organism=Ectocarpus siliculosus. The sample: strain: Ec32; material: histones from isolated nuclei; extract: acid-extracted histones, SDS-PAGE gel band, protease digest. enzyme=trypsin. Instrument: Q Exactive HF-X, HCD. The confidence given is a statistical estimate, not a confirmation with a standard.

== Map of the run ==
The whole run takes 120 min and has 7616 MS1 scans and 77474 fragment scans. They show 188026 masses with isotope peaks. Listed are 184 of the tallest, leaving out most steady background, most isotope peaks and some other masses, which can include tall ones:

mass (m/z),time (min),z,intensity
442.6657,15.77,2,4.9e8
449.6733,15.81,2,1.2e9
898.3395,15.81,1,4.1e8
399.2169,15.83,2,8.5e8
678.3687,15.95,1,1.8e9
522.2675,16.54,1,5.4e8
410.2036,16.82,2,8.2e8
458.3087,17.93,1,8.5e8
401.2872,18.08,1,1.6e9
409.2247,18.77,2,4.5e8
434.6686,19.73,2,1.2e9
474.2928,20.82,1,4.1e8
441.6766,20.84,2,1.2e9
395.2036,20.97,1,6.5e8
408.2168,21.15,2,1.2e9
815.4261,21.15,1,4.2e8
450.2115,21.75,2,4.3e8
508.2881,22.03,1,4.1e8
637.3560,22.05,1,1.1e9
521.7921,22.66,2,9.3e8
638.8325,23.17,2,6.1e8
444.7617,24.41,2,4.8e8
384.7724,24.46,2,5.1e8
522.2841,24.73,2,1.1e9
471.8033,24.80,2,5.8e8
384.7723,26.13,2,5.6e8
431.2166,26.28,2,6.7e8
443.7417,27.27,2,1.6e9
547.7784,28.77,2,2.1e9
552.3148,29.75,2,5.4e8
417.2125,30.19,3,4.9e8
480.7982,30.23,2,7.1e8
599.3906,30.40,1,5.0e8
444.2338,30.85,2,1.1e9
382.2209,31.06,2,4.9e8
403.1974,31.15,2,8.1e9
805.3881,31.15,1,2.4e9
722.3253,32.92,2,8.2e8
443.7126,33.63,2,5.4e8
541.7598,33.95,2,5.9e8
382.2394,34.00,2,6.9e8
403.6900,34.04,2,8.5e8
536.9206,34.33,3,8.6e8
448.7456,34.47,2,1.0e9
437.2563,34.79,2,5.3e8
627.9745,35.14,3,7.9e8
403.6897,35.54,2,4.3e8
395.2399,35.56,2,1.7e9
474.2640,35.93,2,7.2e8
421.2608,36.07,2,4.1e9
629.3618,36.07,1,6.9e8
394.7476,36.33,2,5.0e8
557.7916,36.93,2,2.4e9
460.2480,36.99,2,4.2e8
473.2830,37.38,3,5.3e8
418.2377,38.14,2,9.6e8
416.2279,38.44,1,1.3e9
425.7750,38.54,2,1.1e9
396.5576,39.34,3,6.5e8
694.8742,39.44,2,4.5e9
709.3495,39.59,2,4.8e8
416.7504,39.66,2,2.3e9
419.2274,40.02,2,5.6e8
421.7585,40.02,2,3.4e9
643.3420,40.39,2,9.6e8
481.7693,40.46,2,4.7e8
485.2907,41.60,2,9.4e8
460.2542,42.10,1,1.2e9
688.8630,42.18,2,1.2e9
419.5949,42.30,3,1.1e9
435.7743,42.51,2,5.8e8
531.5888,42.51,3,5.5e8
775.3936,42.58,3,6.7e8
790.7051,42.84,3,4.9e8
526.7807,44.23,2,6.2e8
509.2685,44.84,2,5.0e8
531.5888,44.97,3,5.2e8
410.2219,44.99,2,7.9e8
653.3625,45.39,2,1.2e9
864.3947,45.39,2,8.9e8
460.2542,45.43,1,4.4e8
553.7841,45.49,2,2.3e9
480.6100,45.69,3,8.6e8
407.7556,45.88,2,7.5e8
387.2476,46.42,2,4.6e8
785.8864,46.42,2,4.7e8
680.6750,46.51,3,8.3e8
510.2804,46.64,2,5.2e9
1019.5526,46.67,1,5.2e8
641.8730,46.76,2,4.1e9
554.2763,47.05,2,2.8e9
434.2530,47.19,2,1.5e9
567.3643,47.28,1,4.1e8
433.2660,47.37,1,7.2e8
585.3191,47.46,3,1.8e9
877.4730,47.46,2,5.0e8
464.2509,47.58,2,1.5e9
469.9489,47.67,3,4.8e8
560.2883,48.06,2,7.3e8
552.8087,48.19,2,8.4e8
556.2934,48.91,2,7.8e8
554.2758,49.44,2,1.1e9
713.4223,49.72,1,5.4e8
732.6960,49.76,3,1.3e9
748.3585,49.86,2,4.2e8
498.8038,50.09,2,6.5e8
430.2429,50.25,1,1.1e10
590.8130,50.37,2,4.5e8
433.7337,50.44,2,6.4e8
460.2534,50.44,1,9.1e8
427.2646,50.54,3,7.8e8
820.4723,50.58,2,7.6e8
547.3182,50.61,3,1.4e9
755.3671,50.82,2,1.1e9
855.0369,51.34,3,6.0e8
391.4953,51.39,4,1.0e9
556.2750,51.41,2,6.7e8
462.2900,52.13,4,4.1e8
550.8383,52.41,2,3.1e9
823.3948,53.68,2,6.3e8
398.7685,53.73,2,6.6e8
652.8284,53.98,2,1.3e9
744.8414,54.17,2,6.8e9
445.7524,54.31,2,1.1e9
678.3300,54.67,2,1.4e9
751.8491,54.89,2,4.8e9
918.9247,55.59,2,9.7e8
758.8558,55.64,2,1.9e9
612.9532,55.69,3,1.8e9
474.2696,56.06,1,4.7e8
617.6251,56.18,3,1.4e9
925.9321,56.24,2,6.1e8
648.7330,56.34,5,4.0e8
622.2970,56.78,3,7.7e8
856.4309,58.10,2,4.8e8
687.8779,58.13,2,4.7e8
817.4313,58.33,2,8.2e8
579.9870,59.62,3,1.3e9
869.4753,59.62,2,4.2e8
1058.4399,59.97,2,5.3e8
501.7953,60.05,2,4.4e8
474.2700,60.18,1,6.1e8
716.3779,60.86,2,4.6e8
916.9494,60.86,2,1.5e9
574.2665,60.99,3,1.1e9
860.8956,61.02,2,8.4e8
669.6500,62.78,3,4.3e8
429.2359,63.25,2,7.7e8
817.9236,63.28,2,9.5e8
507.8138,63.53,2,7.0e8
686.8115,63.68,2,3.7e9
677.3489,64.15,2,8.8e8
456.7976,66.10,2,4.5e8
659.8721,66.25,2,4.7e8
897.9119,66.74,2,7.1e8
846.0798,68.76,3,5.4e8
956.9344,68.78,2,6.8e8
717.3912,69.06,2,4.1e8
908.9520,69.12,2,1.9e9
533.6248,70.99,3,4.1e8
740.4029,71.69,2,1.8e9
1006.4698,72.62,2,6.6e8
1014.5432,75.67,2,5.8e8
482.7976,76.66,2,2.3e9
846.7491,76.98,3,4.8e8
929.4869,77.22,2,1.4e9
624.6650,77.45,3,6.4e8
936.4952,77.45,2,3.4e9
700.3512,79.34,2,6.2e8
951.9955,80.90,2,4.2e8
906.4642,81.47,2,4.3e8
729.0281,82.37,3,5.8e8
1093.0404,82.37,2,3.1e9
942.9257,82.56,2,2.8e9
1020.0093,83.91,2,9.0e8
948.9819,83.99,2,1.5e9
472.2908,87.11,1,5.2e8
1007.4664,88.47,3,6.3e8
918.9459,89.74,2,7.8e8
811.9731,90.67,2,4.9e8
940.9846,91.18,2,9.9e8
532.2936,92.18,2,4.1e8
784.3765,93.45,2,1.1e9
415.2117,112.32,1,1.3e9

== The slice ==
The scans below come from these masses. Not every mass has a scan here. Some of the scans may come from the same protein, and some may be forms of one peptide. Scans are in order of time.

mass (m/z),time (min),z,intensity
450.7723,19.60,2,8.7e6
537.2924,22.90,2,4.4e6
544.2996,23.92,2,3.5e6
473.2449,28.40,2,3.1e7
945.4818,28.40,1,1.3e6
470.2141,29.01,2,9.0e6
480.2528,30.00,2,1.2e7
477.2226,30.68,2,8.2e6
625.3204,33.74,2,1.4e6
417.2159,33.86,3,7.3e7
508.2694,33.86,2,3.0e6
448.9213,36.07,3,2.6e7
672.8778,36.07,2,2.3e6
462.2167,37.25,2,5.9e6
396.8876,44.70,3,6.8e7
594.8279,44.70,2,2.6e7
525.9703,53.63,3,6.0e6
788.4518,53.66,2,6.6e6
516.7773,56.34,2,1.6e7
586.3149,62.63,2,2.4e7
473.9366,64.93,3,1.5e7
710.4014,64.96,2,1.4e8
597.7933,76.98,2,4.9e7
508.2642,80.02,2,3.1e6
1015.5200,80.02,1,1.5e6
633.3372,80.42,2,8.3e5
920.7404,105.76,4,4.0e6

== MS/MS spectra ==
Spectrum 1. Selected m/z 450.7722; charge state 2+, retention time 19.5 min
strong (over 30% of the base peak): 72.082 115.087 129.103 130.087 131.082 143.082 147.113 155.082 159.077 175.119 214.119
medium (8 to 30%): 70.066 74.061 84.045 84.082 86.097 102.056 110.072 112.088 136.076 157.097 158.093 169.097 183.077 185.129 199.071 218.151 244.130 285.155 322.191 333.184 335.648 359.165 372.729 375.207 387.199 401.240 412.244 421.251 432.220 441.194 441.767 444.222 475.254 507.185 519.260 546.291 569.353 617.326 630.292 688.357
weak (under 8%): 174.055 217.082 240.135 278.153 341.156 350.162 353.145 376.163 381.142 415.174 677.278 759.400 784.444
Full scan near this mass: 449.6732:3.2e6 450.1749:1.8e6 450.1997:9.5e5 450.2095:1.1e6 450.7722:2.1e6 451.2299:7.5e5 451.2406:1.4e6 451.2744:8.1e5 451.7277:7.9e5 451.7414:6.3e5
Explained peaks: 175.12 y1; 372.73 y7(2+); 401.24 y8(2+); 157.10 b2; 244.13 b3; 158.09 y1-NH3; 569.35 y5-NH3; 784.44 y8-NH3; 129.10 a2; 441.77 p-H2O(2+); 72.08 imm. V; 112.09 imm. R-NH3
Proposed sequence: VGSAGVVRR, 0.98
From: Small ribosomal subunit protein uS7 domain-containing protein (Esi_0046_0090, D7G1X8)

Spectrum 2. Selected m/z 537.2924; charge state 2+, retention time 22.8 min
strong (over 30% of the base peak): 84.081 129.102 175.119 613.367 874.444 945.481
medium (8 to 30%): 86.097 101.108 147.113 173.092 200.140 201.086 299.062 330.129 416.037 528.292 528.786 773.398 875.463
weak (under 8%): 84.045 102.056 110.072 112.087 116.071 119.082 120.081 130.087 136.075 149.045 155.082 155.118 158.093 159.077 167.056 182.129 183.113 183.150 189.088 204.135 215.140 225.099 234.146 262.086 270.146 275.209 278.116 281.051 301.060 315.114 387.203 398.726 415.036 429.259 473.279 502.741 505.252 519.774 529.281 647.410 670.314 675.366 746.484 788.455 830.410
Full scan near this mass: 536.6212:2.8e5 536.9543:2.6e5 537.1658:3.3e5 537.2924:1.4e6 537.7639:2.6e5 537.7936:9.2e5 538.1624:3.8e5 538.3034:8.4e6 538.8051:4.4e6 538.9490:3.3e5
Explained peaks: 175.12 y1; 613.37 y5; 773.40 y6; 387.20 y6(2+); 874.44 y7; 945.48 y8; 200.14 b2; 158.09 y1-NH3; 182.13 b2-H2O; 183.11 b2-NH3; 101.11 a1; 528.29 p-H2O(2+); 84.05 imm. E-H2O; 84.08 imm. K-NH3; 86.10 imm. L/I; 102.06 imm. E; 112.09 imm. R-NH3
Proposed sequence: KATC(+57.02)PIVER, 0.99
From: Small ribosomal subunit protein uS7 domain-containing protein (Esi_0046_0090, D7G1X8)

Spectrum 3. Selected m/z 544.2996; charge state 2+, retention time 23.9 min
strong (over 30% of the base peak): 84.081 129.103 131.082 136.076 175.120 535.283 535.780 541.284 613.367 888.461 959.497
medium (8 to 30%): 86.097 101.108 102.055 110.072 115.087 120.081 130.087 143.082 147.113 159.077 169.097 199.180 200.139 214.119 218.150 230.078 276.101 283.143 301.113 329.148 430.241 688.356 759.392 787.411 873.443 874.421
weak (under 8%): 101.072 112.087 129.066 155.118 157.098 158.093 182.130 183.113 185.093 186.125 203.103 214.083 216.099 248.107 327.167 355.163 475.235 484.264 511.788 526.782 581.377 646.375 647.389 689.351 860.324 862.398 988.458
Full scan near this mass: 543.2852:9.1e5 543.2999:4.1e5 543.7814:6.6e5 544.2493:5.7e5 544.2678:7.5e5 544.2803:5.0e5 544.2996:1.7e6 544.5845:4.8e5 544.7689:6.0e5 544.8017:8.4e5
Relative to scan 2, this peptide measures about 14.01 Da heavier. The peaks in common include scan 2's b2, y1 and y5. Shifted by that mass: scan 2's y6 to 787.41, y7 to 888.46, y8 to 959.50.
Explained peaks: 175.12 y1; 613.37 y5; 787.41 y6; 888.46 y7; 959.50 y8; 200.14 b2; 475.24 b4; 158.09 y1-NH3; 182.13 b2-H2O; 183.11 b2-NH3; 101.11 a1; 84.08 imm. K-NH3; 86.10 imm. L/I; 102.06 imm. E; 112.09 imm. R-NH3
Proposed sequence: KATC(+71.04)PIVER, 0.90
From: Small ribosomal subunit protein uS7 domain-containing protein (Esi_0046_0090, D7G1X8)

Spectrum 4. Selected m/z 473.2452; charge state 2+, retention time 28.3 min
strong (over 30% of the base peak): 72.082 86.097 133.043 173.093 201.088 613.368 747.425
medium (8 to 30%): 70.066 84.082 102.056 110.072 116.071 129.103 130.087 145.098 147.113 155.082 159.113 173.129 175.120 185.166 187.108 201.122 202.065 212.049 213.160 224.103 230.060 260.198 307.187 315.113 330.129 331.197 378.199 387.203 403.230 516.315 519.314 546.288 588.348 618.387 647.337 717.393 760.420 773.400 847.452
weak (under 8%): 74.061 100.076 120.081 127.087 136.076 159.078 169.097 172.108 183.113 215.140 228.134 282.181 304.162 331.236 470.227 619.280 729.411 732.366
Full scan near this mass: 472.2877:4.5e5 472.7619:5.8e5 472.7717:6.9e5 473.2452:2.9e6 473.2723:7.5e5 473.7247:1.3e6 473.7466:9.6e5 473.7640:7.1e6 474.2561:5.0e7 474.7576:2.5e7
Against scan 2, the neutral mass is about 128.09 Da lighter. Recurring here: scan 2's y1, y5, y6 and y6(2+).
Explained peaks: 175.12 y1; 304.16 y2; 403.23 y3; 516.32 y4; 613.37 y5; 307.19 y5(2+); 773.40 y6; 387.20 y6(2+); 173.09 b2; 378.20 y6-H2O(2+); 155.08 b2-H2O; 315.11 b3-H2O; 145.10 a2; 185.17 internal IV-CO; 213.16 internal IV; 70.07 imm. P; 72.08 imm. V; 74.06 imm. T; 86.10 imm. L/I; 102.06 imm. E; 133.04 imm. C(cam)
Proposed sequence: ATC(+57.02)PIVER, 0.99
From: Small ribosomal subunit protein uS7 domain-containing protein (Esi_0046_0090, D7G1X8)
Further peaks fit a co-eluting peptide: VSLTTNPSK, 2+, precursor 473.76. Ions: 147.11 y1; 187.11 b2; 331.20 y3; 546.29 y5; 647.34 y6; 760.42 y7; 847.45 y8

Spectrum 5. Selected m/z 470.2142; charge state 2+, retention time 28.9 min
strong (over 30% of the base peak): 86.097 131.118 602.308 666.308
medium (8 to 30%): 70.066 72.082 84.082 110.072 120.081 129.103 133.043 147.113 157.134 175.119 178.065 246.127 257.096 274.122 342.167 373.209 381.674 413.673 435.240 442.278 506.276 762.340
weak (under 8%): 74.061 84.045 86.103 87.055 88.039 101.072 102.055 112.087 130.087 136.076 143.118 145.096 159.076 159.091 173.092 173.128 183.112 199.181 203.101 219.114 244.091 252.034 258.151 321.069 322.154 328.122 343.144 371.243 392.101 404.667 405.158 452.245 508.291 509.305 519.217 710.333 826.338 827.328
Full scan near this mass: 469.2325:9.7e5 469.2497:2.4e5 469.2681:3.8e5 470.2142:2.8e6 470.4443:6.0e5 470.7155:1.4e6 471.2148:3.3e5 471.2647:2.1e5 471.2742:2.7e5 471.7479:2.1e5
Explained peaks: 175.12 y1; 322.15 y2; 435.24 y3; 506.28 y4; 666.31 y5; 826.34 y6; 413.67 y6(2+); 274.12 b2; 371.24 y3-CH4SO; 442.28 y4-CH4SO; 602.31 y5-CH4SO; 762.34 y6-CH4SO; 381.67 y6-CH4SO(2+); 405.16 y6-NH3(2+); 246.13 a2; 86.10 imm. L/I; 112.09 imm. R-NH3; 133.04 imm. C(cam)
Proposed sequence: LC(+57.02)C(+57.02)ALM(+15.99)R, 0.99
From: Small ribosomal subunit protein uS7 domain-containing protein (Esi_0046_0090, D7G1X8)

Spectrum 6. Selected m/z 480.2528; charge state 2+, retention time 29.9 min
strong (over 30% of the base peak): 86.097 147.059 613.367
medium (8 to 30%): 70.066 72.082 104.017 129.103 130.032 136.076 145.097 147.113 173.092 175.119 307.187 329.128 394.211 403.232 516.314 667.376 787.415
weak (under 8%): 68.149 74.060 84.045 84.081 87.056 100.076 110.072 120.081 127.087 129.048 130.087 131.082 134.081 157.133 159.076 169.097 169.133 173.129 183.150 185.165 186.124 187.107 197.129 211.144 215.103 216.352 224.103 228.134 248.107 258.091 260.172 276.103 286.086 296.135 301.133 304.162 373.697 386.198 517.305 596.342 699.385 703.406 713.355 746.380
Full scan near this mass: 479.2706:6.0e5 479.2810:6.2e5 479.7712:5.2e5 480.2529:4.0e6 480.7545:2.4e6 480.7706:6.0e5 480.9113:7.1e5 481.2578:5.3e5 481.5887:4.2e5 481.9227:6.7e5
Compared with scan 4, the neutral mass is about 14.02 Da heavier. Shared peaks include that scan's b2, y1, y2, y3, y4, y5 and y5(2+). Shifted by that mass, divided by the ion's charge: scan 4's y6 to 787.42, y6(2+) to 394.21.
Explained peaks: 175.12 y1; 304.16 y2; 403.23 y3; 516.31 y4; 613.37 y5; 307.19 y5(2+); 787.42 y6; 394.21 y6(2+); 173.09 b2; 596.34 y5-NH3; 329.13 b3-H2O; 145.10 a2; 183.15 internal PI-CO; 211.14 internal PI; 248.11 internal TC(+71.04)-CO; 258.09 internal TC(+71.04)-H2O; 276.10 internal TC(+71.04); 70.07 imm. P; 72.08 imm. V; 74.06 imm. T; 84.05 imm. E-H2O; 86.10 imm. L/I
Proposed sequence: ATC(+71.04)PIVER, 0.90
From: Small ribosomal subunit protein uS7 domain-containing protein (Esi_0046_0090, D7G1X8)

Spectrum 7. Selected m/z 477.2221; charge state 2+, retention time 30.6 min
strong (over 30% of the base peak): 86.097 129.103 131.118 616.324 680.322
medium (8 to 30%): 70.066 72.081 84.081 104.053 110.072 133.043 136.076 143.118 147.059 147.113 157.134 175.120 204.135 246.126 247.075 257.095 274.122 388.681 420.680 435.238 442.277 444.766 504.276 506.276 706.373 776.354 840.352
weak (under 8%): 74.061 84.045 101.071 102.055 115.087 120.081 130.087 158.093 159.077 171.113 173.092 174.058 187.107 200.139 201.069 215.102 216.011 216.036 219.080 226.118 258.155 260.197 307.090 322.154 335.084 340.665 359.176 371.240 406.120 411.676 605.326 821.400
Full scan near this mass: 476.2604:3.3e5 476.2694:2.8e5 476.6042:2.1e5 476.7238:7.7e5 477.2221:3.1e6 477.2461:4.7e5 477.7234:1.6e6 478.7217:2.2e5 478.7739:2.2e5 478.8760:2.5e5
Against scan 5, the neutral mass is about 14.02 Da heavier. Recurring here: that scan's b2, y1, y2, y3 and y4. Moved by the same mass, divided by the ion's charge: that scan's y5 to 680.32, y6 to 840.35, y6(2+) to 420.68.
Explained peaks: 175.12 y1; 322.15 y2; 435.24 y3; 506.28 y4; 680.32 y5; 340.67 y5(2+); 840.35 y6; 420.68 y6(2+); 274.12 b2; 158.09 y1-NH3; 258.16 y2-CH4SO; 371.24 y3-CH4SO; 442.28 y4-CH4SO; 616.32 y5-CH4SO; 776.35 y6-CH4SO; 388.68 y6-CH4SO(2+); 246.13 a2; 359.18 internal C(+71.04)AL; 406.12 internal C(+57.02)C(+71.04)A; 86.10 imm. L/I; 104.05 imm. M; 133.04 imm. C(cam)
Proposed sequence: LC(+57.02)C(+71.04)ALM(+15.99)R, 0.90
From: Small ribosomal subunit protein uS7 domain-containing protein (Esi_0046_0090, D7G1X8)

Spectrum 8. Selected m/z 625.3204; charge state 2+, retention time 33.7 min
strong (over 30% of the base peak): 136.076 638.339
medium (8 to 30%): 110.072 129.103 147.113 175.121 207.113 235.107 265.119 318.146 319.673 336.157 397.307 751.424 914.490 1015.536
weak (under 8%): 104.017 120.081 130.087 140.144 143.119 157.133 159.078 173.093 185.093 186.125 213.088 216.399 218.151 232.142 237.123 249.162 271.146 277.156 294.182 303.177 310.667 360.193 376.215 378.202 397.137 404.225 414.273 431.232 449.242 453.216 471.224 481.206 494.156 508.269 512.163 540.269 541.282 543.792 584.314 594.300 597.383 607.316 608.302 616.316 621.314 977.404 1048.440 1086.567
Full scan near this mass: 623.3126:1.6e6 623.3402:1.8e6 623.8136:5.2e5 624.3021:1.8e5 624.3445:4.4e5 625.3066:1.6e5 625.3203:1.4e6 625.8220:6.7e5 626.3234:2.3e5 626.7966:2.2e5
Explained peaks: 175.12 y1; 232.14 y2; 303.18 y3; 404.23 y4; 541.28 y5; 271.15 y5(2+); 638.34 y6; 319.67 y6(2+); 751.42 y7; 376.22 y7(2+); 914.49 y8; 1015.54 y9; 508.27 y9(2+); 1086.57 y10; 543.79 y10(2+); 235.11 b2; 336.16 b3; 621.31 y6-NH3; 310.67 y6-H2O(2+); 318.15 b3-H2O; 481.21 b4-H2O; 594.30 b5-H2O; 207.11 a2; 616.32 p-H2O(2+); 173.09 internal AT; 237.12 internal TY-CO; 249.16 internal YL-CO; 265.12 internal TY; 277.16 internal YL; 360.19 internal TYL-H2O; 378.20 internal TYL; 449.24 internal ATYL; 110.07 imm. H; 136.08 imm. Y
Proposed sequence: YATYLPHTAGR, 0.99
From: Small ribosomal subunit protein uS7 domain-containing protein (Esi_0046_0090, D7G1X8)

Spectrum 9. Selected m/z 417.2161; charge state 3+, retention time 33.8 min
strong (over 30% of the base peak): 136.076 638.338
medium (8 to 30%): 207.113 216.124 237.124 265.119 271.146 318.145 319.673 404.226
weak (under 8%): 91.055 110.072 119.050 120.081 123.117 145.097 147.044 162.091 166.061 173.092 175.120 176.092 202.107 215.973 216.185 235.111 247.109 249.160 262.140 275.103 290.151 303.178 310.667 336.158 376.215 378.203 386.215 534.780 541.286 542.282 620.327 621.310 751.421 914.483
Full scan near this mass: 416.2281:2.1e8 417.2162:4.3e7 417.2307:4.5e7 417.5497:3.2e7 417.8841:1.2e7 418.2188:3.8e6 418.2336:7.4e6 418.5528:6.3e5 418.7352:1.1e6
Same neutral mass as scan 8, in a different charge state and at about the same time. The peaks in common include that scan's y4, y5, y5(2+), y6, y6(2+), y7, y7(2+) and y8.
Explained peaks: 175.12 y1; 303.18 y3; 404.23 y4; 541.29 y5; 271.15 y5(2+); 638.34 y6; 319.67 y6(2+); 751.42 y7; 376.22 y7(2+); 914.48 y8; 235.11 b2; 336.16 b3; 386.22 y4-H2O; 262.14 y5-H2O(2+); 620.33 y6-H2O; 621.31 y6-NH3; 310.67 y6-H2O(2+); 534.78 y10-H2O(2+); 318.15 b3-H2O; 207.11 a2; 145.10 internal AT-CO; 173.09 internal AT; 237.12 internal TY-CO; 247.11 internal TY-H2O; 265.12 internal TY; 378.20 internal TYL; 110.07 imm. H; 136.08 imm. Y
Proposed sequence: YATYLPHTAGR, 0.99
From: Small ribosomal subunit protein uS7 domain-containing protein (Esi_0046_0090, D7G1X8)

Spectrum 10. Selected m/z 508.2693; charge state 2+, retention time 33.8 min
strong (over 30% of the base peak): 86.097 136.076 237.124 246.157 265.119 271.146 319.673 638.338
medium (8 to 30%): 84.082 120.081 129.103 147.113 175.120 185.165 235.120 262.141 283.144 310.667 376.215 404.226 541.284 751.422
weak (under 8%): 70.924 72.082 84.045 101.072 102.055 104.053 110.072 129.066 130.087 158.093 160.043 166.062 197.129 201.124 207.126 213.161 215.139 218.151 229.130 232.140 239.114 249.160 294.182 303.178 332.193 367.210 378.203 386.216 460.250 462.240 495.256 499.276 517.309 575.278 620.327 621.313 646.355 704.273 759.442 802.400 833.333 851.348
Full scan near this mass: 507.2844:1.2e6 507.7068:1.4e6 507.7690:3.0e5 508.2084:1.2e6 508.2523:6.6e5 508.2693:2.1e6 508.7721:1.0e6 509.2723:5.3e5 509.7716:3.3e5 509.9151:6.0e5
Against scan 8, the neutral mass is about 234.10 Da lighter. The peaks in common include that scan's y3, y4, y5, y5(2+), y6, y6(2+), y7 and y7(2+).
Explained peaks: 175.12 y1; 232.14 y2; 303.18 y3; 404.23 y4; 541.28 y5; 271.15 y5(2+); 638.34 y6; 319.67 y6(2+); 751.42 y7; 376.22 y7(2+); 265.12 b2; 378.20 b3; 158.09 y1-NH3; 386.22 y4-H2O; 262.14 y5-H2O(2+); 620.33 y6-H2O; 621.31 y6-NH3; 310.67 y6-H2O(2+); 367.21 y7-H2O(2+); 237.12 a2; 101.07 internal AG-CO; 129.07 internal AG; 207.13 internal PH-CO; 235.12 internal PH; 239.11 internal HT; 86.10 imm. L/I; 110.07 imm. H; 136.08 imm. Y
Proposed sequence: TYLPHTAGR, 0.99
From: Small ribosomal subunit protein uS7 domain-containing protein (Esi_0046_0090, D7G1X8)

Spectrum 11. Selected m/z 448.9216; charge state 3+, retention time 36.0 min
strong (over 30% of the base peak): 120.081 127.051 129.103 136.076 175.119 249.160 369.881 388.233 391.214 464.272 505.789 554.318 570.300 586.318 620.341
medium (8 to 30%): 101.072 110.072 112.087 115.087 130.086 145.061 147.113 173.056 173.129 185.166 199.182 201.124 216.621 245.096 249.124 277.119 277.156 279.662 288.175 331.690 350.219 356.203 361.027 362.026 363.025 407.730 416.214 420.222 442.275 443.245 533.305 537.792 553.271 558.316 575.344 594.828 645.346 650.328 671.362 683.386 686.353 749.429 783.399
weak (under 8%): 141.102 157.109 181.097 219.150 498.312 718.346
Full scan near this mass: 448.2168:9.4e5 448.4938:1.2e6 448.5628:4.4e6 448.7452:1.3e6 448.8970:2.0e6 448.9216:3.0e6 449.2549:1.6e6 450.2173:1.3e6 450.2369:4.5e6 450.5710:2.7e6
Explained peaks: 175.12 y1; 575.34 y4; 288.18 y4(2+); 331.69 y5(2+); 388.23 y6(2+); 594.83 y10(2+); 356.20 b3; 570.30 b5; 683.39 b6; 157.11 y1-H2O; 558.32 y4-NH3; 279.66 y4-NH3(2+); 645.35 y5-NH3; 586.32 y10-NH3(2+); 553.27 b5-NH3; 443.25 p-NH3(3+); 101.07 imm. Q; 112.09 imm. R-NH3; 120.08 imm. F
Proposed sequence: RQAVDLSPFRR, 0.99
From: Small ribosomal subunit protein uS7 domain-containing protein (Esi_0046_0090, D7G1X8)
Further peaks fit a co-eluting peptide: LYSIASSR, 2+, precursor 448.75. Ions: 277.16 b2; 420.22 y4; 533.31 y5; 620.34 y6; 783.40 y7

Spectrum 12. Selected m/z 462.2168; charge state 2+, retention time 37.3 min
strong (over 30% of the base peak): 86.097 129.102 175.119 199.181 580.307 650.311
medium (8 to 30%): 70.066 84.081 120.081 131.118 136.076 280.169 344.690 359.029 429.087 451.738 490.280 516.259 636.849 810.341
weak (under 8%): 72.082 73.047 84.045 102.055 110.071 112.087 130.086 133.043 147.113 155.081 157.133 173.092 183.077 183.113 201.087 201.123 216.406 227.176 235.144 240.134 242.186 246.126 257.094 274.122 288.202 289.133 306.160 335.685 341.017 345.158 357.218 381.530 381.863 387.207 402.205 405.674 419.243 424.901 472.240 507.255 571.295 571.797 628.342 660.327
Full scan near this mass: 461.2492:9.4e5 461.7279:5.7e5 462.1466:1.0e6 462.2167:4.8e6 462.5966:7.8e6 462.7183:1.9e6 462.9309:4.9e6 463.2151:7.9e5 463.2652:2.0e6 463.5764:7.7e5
Compared with scan 5, the neutral mass is about 15.99 Da lighter. Recurring here: that scan's b2 and y1. Moved by the same mass: that scan's y2 to 306.16, y3 to 419.24, y4 to 490.28, y5 to 650.31, y6 to 810.34.
Explained peaks: 175.12 y1; 306.16 y2; 419.24 y3; 490.28 y4; 650.31 y5; 810.34 y6; 405.67 y6(2+); 274.12 b2; 289.13 y2-NH3; 246.13 a2; 345.16 internal C(+57.02)AL; 86.10 imm. L/I; 112.09 imm. R-NH3; 133.04 imm. C(cam)
Proposed sequence: LC(+57.02)C(+57.02)ALMR, 0.99
From: Small ribosomal subunit protein uS7 domain-containing protein (Esi_0046_0090, D7G1X8)

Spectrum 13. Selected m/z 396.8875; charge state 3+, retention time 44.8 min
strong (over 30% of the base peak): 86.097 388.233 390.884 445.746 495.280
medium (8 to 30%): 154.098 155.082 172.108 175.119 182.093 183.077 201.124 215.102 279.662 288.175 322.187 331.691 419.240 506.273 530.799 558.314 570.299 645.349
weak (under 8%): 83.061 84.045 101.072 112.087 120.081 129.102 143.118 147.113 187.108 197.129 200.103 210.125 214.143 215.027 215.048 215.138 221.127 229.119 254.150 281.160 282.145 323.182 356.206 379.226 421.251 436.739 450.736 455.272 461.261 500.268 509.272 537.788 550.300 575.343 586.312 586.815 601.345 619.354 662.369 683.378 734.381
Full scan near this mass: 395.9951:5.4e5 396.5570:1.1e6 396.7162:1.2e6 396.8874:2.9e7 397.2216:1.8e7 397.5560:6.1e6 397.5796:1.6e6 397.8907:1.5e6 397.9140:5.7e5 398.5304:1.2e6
Relative to scan 11, the neutral mass is about 156.10 Da lighter. The peaks in common include scan 11's y1, y4, y4(2+), y5(2+) and y6(2+). Moved by the same mass: scan 11's b3 to 200.10 (b2 here).
Explained peaks: 175.12 y1; 575.34 y4; 288.18 y4(2+); 662.37 y5; 331.69 y5(2+); 388.23 y6(2+); 445.75 y7(2+); 495.28 y8(2+); 530.80 y9(2+); 200.10 b2; 461.26 y3-NH3; 558.31 y4-NH3; 279.66 y4-NH3(2+); 645.35 y5-NH3; 379.23 y6-H2O(2+); 436.74 y7-H2O(2+); 182.09 b2-H2O; 183.08 b2-NH3; 281.16 b3-H2O; 282.15 b3-NH3; 509.27 b5-H2O; 101.07 a1; 172.11 a2; 390.88 p-H2O(3+); 187.11 internal VD-CO; 201.12 internal LS; 215.10 internal VD; 229.12 internal DL; 84.05 imm. Q-NH3; 86.10 imm. L/I; 112.09 imm. R-NH3; 120.08 imm. F
Proposed sequence: QAVDLSPFRR, 0.99
From: Small ribosomal subunit protein uS7 domain-containing protein (Esi_0046_0090, D7G1X8)

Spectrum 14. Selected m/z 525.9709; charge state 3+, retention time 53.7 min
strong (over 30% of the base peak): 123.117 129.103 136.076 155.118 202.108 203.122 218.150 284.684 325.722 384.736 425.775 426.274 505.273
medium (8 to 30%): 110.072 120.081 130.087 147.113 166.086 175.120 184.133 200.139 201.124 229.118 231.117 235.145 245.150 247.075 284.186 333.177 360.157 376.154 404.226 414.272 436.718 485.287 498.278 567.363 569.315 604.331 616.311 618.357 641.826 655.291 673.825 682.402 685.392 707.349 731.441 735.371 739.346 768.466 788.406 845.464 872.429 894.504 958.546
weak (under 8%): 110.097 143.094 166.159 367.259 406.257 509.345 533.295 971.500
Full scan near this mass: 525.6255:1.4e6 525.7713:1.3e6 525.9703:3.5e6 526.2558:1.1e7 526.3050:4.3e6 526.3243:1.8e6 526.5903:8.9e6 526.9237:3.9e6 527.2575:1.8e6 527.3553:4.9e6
Explained peaks: 175.12 y1; 404.23 y4; 505.27 y5; 618.36 y6; 731.44 y7; 894.50 y8; 498.28 b4; 569.32 b5; 682.40 b6; 845.46 b7; 958.55 b8; 136.08 imm. Y
Proposed sequence: RVNQALYLITTGAR, 0.99
From: Small ribosomal subunit protein uS7 domain-containing protein (Esi_0046_0090, D7G1X8)
Further peaks fit a co-eluting peptide: VMDLM(+15.99)VHMATVDAK, 3+, precursor 526.26. Ions: 147.11 y1; 218.15 y2; 231.12 b2; 333.18 y3; 533.30 y5; 604.33 y6; 735.37 y7; 872.43 y8; 971.50 y9

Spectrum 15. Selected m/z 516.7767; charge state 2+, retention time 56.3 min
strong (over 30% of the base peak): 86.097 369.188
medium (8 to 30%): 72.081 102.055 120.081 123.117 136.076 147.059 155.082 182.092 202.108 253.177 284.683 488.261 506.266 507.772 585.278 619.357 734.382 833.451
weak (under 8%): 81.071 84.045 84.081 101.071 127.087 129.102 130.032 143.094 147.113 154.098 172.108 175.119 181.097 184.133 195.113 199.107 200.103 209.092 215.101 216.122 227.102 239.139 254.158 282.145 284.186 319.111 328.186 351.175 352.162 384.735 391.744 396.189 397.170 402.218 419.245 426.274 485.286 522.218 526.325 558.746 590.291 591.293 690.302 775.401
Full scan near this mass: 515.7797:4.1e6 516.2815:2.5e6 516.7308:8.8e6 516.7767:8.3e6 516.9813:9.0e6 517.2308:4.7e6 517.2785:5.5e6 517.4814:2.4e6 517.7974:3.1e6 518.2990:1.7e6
Compared with scan 13, the neutral mass is about 156.10 Da lighter. The peaks in common include that scan's b2 and y1. Shifted by that mass: that scan's y4 to 419.25 (y3 here).
Explained peaks: 175.12 y1; 419.25 y3; 619.36 y5; 734.38 y6; 833.45 y7; 200.10 b2; 402.22 y3-NH3; 488.26 y4-H2O; 182.09 b2-H2O; 282.15 b3-NH3; 396.19 b4-H2O; 397.17 b4-NH3; 101.07 a1; 172.11 a2; 507.77 p-H2O(2+); 328.19 internal VDL; 72.08 imm. V; 84.05 imm. Q-NH3; 86.10 imm. L/I; 120.08 imm. F
Proposed sequence: QAVDLSPFR, 0.99
From: Small ribosomal subunit protein uS7 domain-containing protein (Esi_0046_0090, D7G1X8)

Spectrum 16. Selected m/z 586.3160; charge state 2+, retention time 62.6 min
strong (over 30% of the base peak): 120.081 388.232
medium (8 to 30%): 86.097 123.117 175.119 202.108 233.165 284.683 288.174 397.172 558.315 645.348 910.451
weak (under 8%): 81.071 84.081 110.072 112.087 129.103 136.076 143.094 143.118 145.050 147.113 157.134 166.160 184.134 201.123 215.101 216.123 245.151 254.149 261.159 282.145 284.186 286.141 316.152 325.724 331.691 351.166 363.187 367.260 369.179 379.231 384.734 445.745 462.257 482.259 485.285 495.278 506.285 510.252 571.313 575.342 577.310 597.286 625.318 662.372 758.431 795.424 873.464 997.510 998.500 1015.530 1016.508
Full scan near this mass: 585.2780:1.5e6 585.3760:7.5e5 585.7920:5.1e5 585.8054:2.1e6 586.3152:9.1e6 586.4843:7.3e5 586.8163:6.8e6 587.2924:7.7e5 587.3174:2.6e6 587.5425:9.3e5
Relative to scan 13, this peptide measures about 17.02 Da lighter. Recurring here: scan 13's y1, y4, y5, y5(2+), y6(2+), y7(2+) and y8(2+).
Explained peaks: 175.12 y1; 575.34 y4; 662.37 y5; 331.69 y5(2+); 388.23 y6(2+); 445.75 y7(2+); 495.28 y8(2+); 282.15 b3; 397.17 b4; 510.25 b5; 597.29 b6; 997.51 b9; 558.32 y4-NH3; 645.35 y5-NH3; 758.43 y6-NH3; 379.23 y6-H2O(2+); 873.46 y7-NH3; 254.15 a3; 369.18 a4; 482.26 a5; 577.31 p-H2O(2+); 201.12 internal LS; 215.10 internal VD; 286.14 internal AVD; 316.15 internal DLS; 86.10 imm. L/I; 112.09 imm. R-NH3; 120.08 imm. F
Proposed sequence: (-17.03)-QAVDLSPFRR, 0.99
From: Small ribosomal subunit protein uS7 domain-containing protein (Esi_0046_0090, D7G1X8)

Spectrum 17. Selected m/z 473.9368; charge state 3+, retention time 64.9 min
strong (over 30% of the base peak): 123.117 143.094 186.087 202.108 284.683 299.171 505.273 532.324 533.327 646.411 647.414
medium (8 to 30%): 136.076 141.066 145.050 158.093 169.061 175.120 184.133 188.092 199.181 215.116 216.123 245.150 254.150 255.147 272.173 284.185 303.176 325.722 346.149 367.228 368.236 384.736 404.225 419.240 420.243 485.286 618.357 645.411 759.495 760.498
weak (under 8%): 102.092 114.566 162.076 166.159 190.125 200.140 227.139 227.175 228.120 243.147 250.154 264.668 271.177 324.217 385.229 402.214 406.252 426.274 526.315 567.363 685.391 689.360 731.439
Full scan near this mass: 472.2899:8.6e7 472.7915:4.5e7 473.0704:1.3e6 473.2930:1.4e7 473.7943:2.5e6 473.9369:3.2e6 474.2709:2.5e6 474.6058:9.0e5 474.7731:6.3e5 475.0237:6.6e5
Compared with scan 14, this peptide measures about 156.10 Da lighter. Recurring here: scan 14's y1, y4, y5, y6 and y7. Shifted by that mass: scan 14's b7 to 689.36 (b6 here).
Explained peaks: 175.12 y1; 303.18 y3; 404.23 y4; 505.27 y5; 618.36 y6; 731.44 y7; 689.36 b6; 158.09 y1-NH3; 136.08 imm. Y
Proposed sequence: VNQALYLITTGAR, 0.90
From: Small ribosomal subunit protein uS7 domain-containing protein (Esi_0046_0090, D7G1X8)

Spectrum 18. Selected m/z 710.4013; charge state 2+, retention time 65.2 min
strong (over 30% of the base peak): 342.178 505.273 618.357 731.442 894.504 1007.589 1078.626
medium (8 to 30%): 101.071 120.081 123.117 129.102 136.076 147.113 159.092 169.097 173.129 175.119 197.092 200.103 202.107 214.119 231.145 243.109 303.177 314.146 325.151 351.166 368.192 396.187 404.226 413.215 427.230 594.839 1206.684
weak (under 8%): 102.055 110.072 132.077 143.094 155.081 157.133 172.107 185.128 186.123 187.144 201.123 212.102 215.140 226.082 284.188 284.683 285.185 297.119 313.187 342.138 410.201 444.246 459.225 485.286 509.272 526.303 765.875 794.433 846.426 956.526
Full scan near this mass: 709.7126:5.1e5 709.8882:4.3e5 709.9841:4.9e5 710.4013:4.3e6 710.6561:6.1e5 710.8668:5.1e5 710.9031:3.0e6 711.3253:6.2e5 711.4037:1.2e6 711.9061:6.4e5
The same neutral mass as scan 17, at another charge and at about the same time. The peaks in common include scan 17's y1, y3, y4, y5, y6 and y7.
Explained peaks: 175.12 y1; 303.18 y3; 404.23 y4; 505.27 y5; 618.36 y6; 731.44 y7; 894.50 y8; 1007.59 y9; 1078.63 y10; 1206.68 y11; 214.12 b2; 342.18 b3; 413.22 b4; 526.30 b5; 594.84 y11-H2O(2+); 197.09 b2-NH3; 325.15 b3-NH3; 396.19 b4-NH3; 509.27 b5-NH3; 186.12 a2; 157.13 internal AL-CO; 172.11 internal QA-CO; 185.13 internal AL; 187.14 internal IT-CO; 200.10 internal QA; 215.14 internal IT; 243.11 internal NQ; 313.19 internal QAL; 314.15 internal NQA; 427.23 internal NQAL; 101.07 imm. Q; 136.08 imm. Y
Proposed sequence: VNQALYLITTGAR, 0.99
From: Small ribosomal subunit protein uS7 domain-containing protein (Esi_0046_0090, D7G1X8)

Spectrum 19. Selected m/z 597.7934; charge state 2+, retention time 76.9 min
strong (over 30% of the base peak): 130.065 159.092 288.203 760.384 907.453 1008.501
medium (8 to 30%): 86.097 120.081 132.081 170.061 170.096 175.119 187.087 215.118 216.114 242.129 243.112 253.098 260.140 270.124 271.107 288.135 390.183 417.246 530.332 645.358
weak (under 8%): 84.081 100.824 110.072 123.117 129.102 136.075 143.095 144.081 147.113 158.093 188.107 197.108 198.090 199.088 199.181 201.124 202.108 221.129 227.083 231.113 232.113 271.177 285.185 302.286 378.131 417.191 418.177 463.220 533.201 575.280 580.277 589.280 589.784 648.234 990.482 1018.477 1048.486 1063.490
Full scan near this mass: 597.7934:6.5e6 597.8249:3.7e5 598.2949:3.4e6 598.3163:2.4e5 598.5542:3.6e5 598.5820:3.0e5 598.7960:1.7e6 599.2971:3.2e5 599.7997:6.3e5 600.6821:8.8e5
Explained peaks: 175.12 y1; 288.20 y2; 417.25 y3; 530.33 y4; 645.36 y5; 760.38 y6; 907.45 y7; 1008.50 y8; 288.14 b2; 158.09 y1-NH3; 271.18 y2-NH3; 990.48 y8-H2O; 270.12 b2-H2O; 417.19 b3-H2O; 260.14 a2; 589.28 p-NH3(2+); 378.13 internal FDD; 86.10 imm. L/I; 120.08 imm. F; 159.09 imm. W
Proposed sequence: WTFDDIEIR, 0.99
From: Small ribosomal subunit protein uS7 domain-containing protein (Esi_0046_0090, D7G1X8)

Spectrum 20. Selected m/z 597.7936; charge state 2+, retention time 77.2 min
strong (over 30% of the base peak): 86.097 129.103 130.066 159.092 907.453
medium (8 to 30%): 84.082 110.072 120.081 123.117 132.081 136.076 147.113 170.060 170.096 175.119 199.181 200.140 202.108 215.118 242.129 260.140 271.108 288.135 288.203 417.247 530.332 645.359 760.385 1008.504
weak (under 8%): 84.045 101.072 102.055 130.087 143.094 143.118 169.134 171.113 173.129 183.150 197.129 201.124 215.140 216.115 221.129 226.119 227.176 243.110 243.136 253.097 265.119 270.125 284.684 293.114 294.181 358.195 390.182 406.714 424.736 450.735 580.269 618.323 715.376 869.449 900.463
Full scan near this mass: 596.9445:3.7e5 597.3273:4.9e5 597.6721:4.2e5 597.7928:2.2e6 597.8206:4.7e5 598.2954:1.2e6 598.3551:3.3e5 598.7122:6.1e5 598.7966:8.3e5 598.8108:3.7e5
Same precursor as scan 19 and at about the same time. Shared peaks include scan 19's y1, y2, y3, y4, y5, y6, y7 and y8.
Explained peaks: 175.12 y1; 288.20 y2; 417.25 y3; 530.33 y4; 645.36 y5; 760.39 y6; 907.45 y7; 1008.50 y8; 288.14 b2; 270.13 b2-H2O; 260.14 a2; 215.14 internal IE-CO; 243.14 internal IE; 84.05 imm. E-H2O; 86.10 imm. L/I; 102.06 imm. E; 120.08 imm. F; 159.09 imm. W
Proposed sequence: WTFDDIEIR, 0.99
From: Small ribosomal subunit protein uS7 domain-containing protein (Esi_0046_0090, D7G1X8)

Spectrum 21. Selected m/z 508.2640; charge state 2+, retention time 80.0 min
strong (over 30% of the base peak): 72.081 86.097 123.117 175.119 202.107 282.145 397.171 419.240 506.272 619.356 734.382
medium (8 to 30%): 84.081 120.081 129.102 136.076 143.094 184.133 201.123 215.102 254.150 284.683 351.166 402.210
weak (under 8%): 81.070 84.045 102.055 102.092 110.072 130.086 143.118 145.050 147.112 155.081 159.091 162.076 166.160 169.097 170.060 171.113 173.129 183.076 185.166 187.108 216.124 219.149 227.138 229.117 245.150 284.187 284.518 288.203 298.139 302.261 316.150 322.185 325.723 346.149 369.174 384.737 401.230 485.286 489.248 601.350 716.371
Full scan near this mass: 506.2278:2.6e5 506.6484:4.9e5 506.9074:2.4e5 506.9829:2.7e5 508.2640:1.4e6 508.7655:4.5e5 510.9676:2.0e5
Against scan 15, the neutral mass is about 17.03 Da lighter. Recurring here: scan 15's y1, y3, y5 and y6. Moved by the same mass: scan 15's b2 to 183.08.
Explained peaks: 175.12 y1; 322.19 y2; 419.24 y3; 506.27 y4; 619.36 y5; 734.38 y6; 183.08 b2; 282.15 b3; 397.17 b4; 401.23 y3-H2O; 402.21 y3-NH3; 489.25 y4-NH3; 601.35 y5-H2O; 716.37 y6-H2O; 84.05 a1; 155.08 a2; 254.15 a3; 369.17 a4; 143.12 internal AV-CO; 171.11 internal AV; 173.13 internal LS-CO; 187.11 internal VD-CO; 201.12 internal LS; 215.10 internal VD; 229.12 internal DL; 298.14 internal DLS-H2O; 316.15 internal DLS; 72.08 imm. V; 86.10 imm. L/I; 120.08 imm. F
Proposed sequence: (-17.03)-QAVDLSPFR, 0.99
From: Small ribosomal subunit protein uS7 domain-containing protein (Esi_0046_0090, D7G1X8)

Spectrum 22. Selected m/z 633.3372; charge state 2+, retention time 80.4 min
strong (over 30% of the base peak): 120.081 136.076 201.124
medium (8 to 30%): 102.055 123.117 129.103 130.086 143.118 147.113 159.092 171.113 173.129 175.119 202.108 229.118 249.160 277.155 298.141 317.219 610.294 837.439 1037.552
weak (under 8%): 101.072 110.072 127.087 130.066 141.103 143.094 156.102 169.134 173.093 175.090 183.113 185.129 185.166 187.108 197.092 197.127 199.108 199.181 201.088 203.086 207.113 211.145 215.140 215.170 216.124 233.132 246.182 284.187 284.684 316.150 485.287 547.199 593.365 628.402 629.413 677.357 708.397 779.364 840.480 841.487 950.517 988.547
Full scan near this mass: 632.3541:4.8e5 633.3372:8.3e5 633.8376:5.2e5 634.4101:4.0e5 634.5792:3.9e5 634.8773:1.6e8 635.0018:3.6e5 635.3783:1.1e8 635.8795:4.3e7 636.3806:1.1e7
Explained peaks: 147.11 y1; 246.18 y2; 317.22 y3; 593.37 y5; 708.40 y6; 837.44 y7; 950.52 y8; 1037.55 y9; 229.12 b2; 316.15 b3; 129.10 y1-H2O; 130.09 y1-NH3; 298.14 b3-H2O; 201.12 a2; 143.12 internal AV-CO; 171.11 internal AV; 185.13 internal IA; 249.16 internal YI-CO; 277.16 internal YI; 102.06 imm. E; 136.08 imm. Y
Proposed sequence: DISLEDYIAVK, 0.99
From: Small ribosomal subunit protein uS7 domain-containing protein (Esi_0046_0090, D7G1X8)

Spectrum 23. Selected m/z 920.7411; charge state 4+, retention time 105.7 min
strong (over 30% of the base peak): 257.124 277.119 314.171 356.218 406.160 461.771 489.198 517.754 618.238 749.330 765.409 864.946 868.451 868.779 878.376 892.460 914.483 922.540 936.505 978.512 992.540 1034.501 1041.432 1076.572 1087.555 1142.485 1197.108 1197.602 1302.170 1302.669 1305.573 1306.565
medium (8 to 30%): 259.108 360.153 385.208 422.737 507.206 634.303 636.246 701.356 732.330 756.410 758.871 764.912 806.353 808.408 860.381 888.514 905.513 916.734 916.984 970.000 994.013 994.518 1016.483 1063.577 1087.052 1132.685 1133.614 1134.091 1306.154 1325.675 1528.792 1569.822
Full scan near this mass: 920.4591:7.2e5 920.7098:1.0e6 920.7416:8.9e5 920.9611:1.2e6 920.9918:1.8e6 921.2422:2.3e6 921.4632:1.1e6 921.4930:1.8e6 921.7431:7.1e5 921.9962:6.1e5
Explained peaks: 701.36 y13(2+); 758.87 y14(2+); 808.41 y15(2+); 864.95 y16(2+); 914.48 y17(2+); 978.51 y18(2+); 1076.57 y20(2+); 422.74 b7(2+); 1528.79 b13; 764.91 b13(2+); 970.00 y18-NH3(2+); 356.22 internal LEI; 385.21 internal VDAV; 765.41 b13(2+)+i
Proposed sequence: HTLEIIHLLTDQNPVQVLVDAVINSGPREDSTR, 0.90
From: Small ribosomal subunit protein uS7 domain-containing protein (Esi_0046_0090, D7G1X8)

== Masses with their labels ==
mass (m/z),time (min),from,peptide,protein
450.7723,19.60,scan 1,VGSAGVVRR,Small ribosomal subunit protein uS7 domain-containing protein (D7G1X8)
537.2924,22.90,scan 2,KATC(+57.02)PIVER,Small ribosomal subunit protein uS7 domain-containing protein (D7G1X8)
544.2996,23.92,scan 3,KATC(+71.04)PIVER,Small ribosomal subunit protein uS7 domain-containing protein (D7G1X8)
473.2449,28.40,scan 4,ATC(+57.02)PIVER,Small ribosomal subunit protein uS7 domain-containing protein (D7G1X8)
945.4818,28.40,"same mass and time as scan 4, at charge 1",ATC(+57.02)PIVER,Small ribosomal subunit protein uS7 domain-containing protein (D7G1X8)
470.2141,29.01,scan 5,LC(+57.02)C(+57.02)ALM(+15.99)R,Small ribosomal subunit protein uS7 domain-containing protein (D7G1X8)
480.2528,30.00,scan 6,ATC(+71.04)PIVER,Small ribosomal subunit protein uS7 domain-containing protein (D7G1X8)
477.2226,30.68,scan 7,LC(+57.02)C(+71.04)ALM(+15.99)R,Small ribosomal subunit protein uS7 domain-containing protein (D7G1X8)
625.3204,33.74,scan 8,YATYLPHTAGR,Small ribosomal subunit protein uS7 domain-containing protein (D7G1X8)
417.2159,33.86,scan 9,YATYLPHTAGR,Small ribosomal subunit protein uS7 domain-containing protein (D7G1X8)
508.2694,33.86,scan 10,TYLPHTAGR,Small ribosomal subunit protein uS7 domain-containing protein (D7G1X8)
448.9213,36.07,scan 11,RQAVDLSPFRR,Small ribosomal subunit protein uS7 domain-containing protein (D7G1X8)
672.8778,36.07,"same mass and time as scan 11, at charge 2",RQAVDLSPFRR,Small ribosomal subunit protein uS7 domain-containing protein (D7G1X8)
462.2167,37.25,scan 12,LC(+57.02)C(+57.02)ALMR,Small ribosomal subunit protein uS7 domain-containing protein (D7G1X8)
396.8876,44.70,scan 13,QAVDLSPFRR,Small ribosomal subunit protein uS7 domain-containing protein (D7G1X8)
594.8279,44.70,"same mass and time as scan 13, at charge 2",QAVDLSPFRR,Small ribosomal subunit protein uS7 domain-containing protein (D7G1X8)
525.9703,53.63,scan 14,RVNQALYLITTGAR,Small ribosomal subunit protein uS7 domain-containing protein (D7G1X8)
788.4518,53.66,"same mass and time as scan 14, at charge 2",RVNQALYLITTGAR,Small ribosomal subunit protein uS7 domain-containing protein (D7G1X8)
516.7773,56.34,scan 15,QAVDLSPFR,Small ribosomal subunit protein uS7 domain-containing protein (D7G1X8)
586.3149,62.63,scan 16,(-17.03)-QAVDLSPFRR,Small ribosomal subunit protein uS7 domain-containing protein (D7G1X8)
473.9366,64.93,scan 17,VNQALYLITTGAR,Small ribosomal subunit protein uS7 domain-containing protein (D7G1X8)
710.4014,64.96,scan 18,VNQALYLITTGAR,Small ribosomal subunit protein uS7 domain-containing protein (D7G1X8)
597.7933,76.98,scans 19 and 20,WTFDDIEIR,Small ribosomal subunit protein uS7 domain-containing protein (D7G1X8)
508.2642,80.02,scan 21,(-17.03)-QAVDLSPFR,Small ribosomal subunit protein uS7 domain-containing protein (D7G1X8)
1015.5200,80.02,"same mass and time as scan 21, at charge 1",(-17.03)-QAVDLSPFR,Small ribosomal subunit protein uS7 domain-containing protein (D7G1X8)
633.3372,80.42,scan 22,DISLEDYIAVK,Small ribosomal subunit protein uS7 domain-containing protein (D7G1X8)
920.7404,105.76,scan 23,HTLEIIHLLTDQNPVQVLVDAVINSGPREDSTR,Small ribosomal subunit protein uS7 domain-containing protein (D7G1X8)

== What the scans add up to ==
- Scans 1, 2, 3, 4, 5, 6, 7, 8, 9, 10, 11, 12, 13, 14, 15, 16, 17, 18, 19, 20, 21, 22 and 23: 14 peptides of Small ribosomal subunit protein uS7 domain-containing protein (Esi_0046_0090, D7G1X8). These scans cover residues 52-71, 74-84, 92-107 and 124-188 of its 233 residues.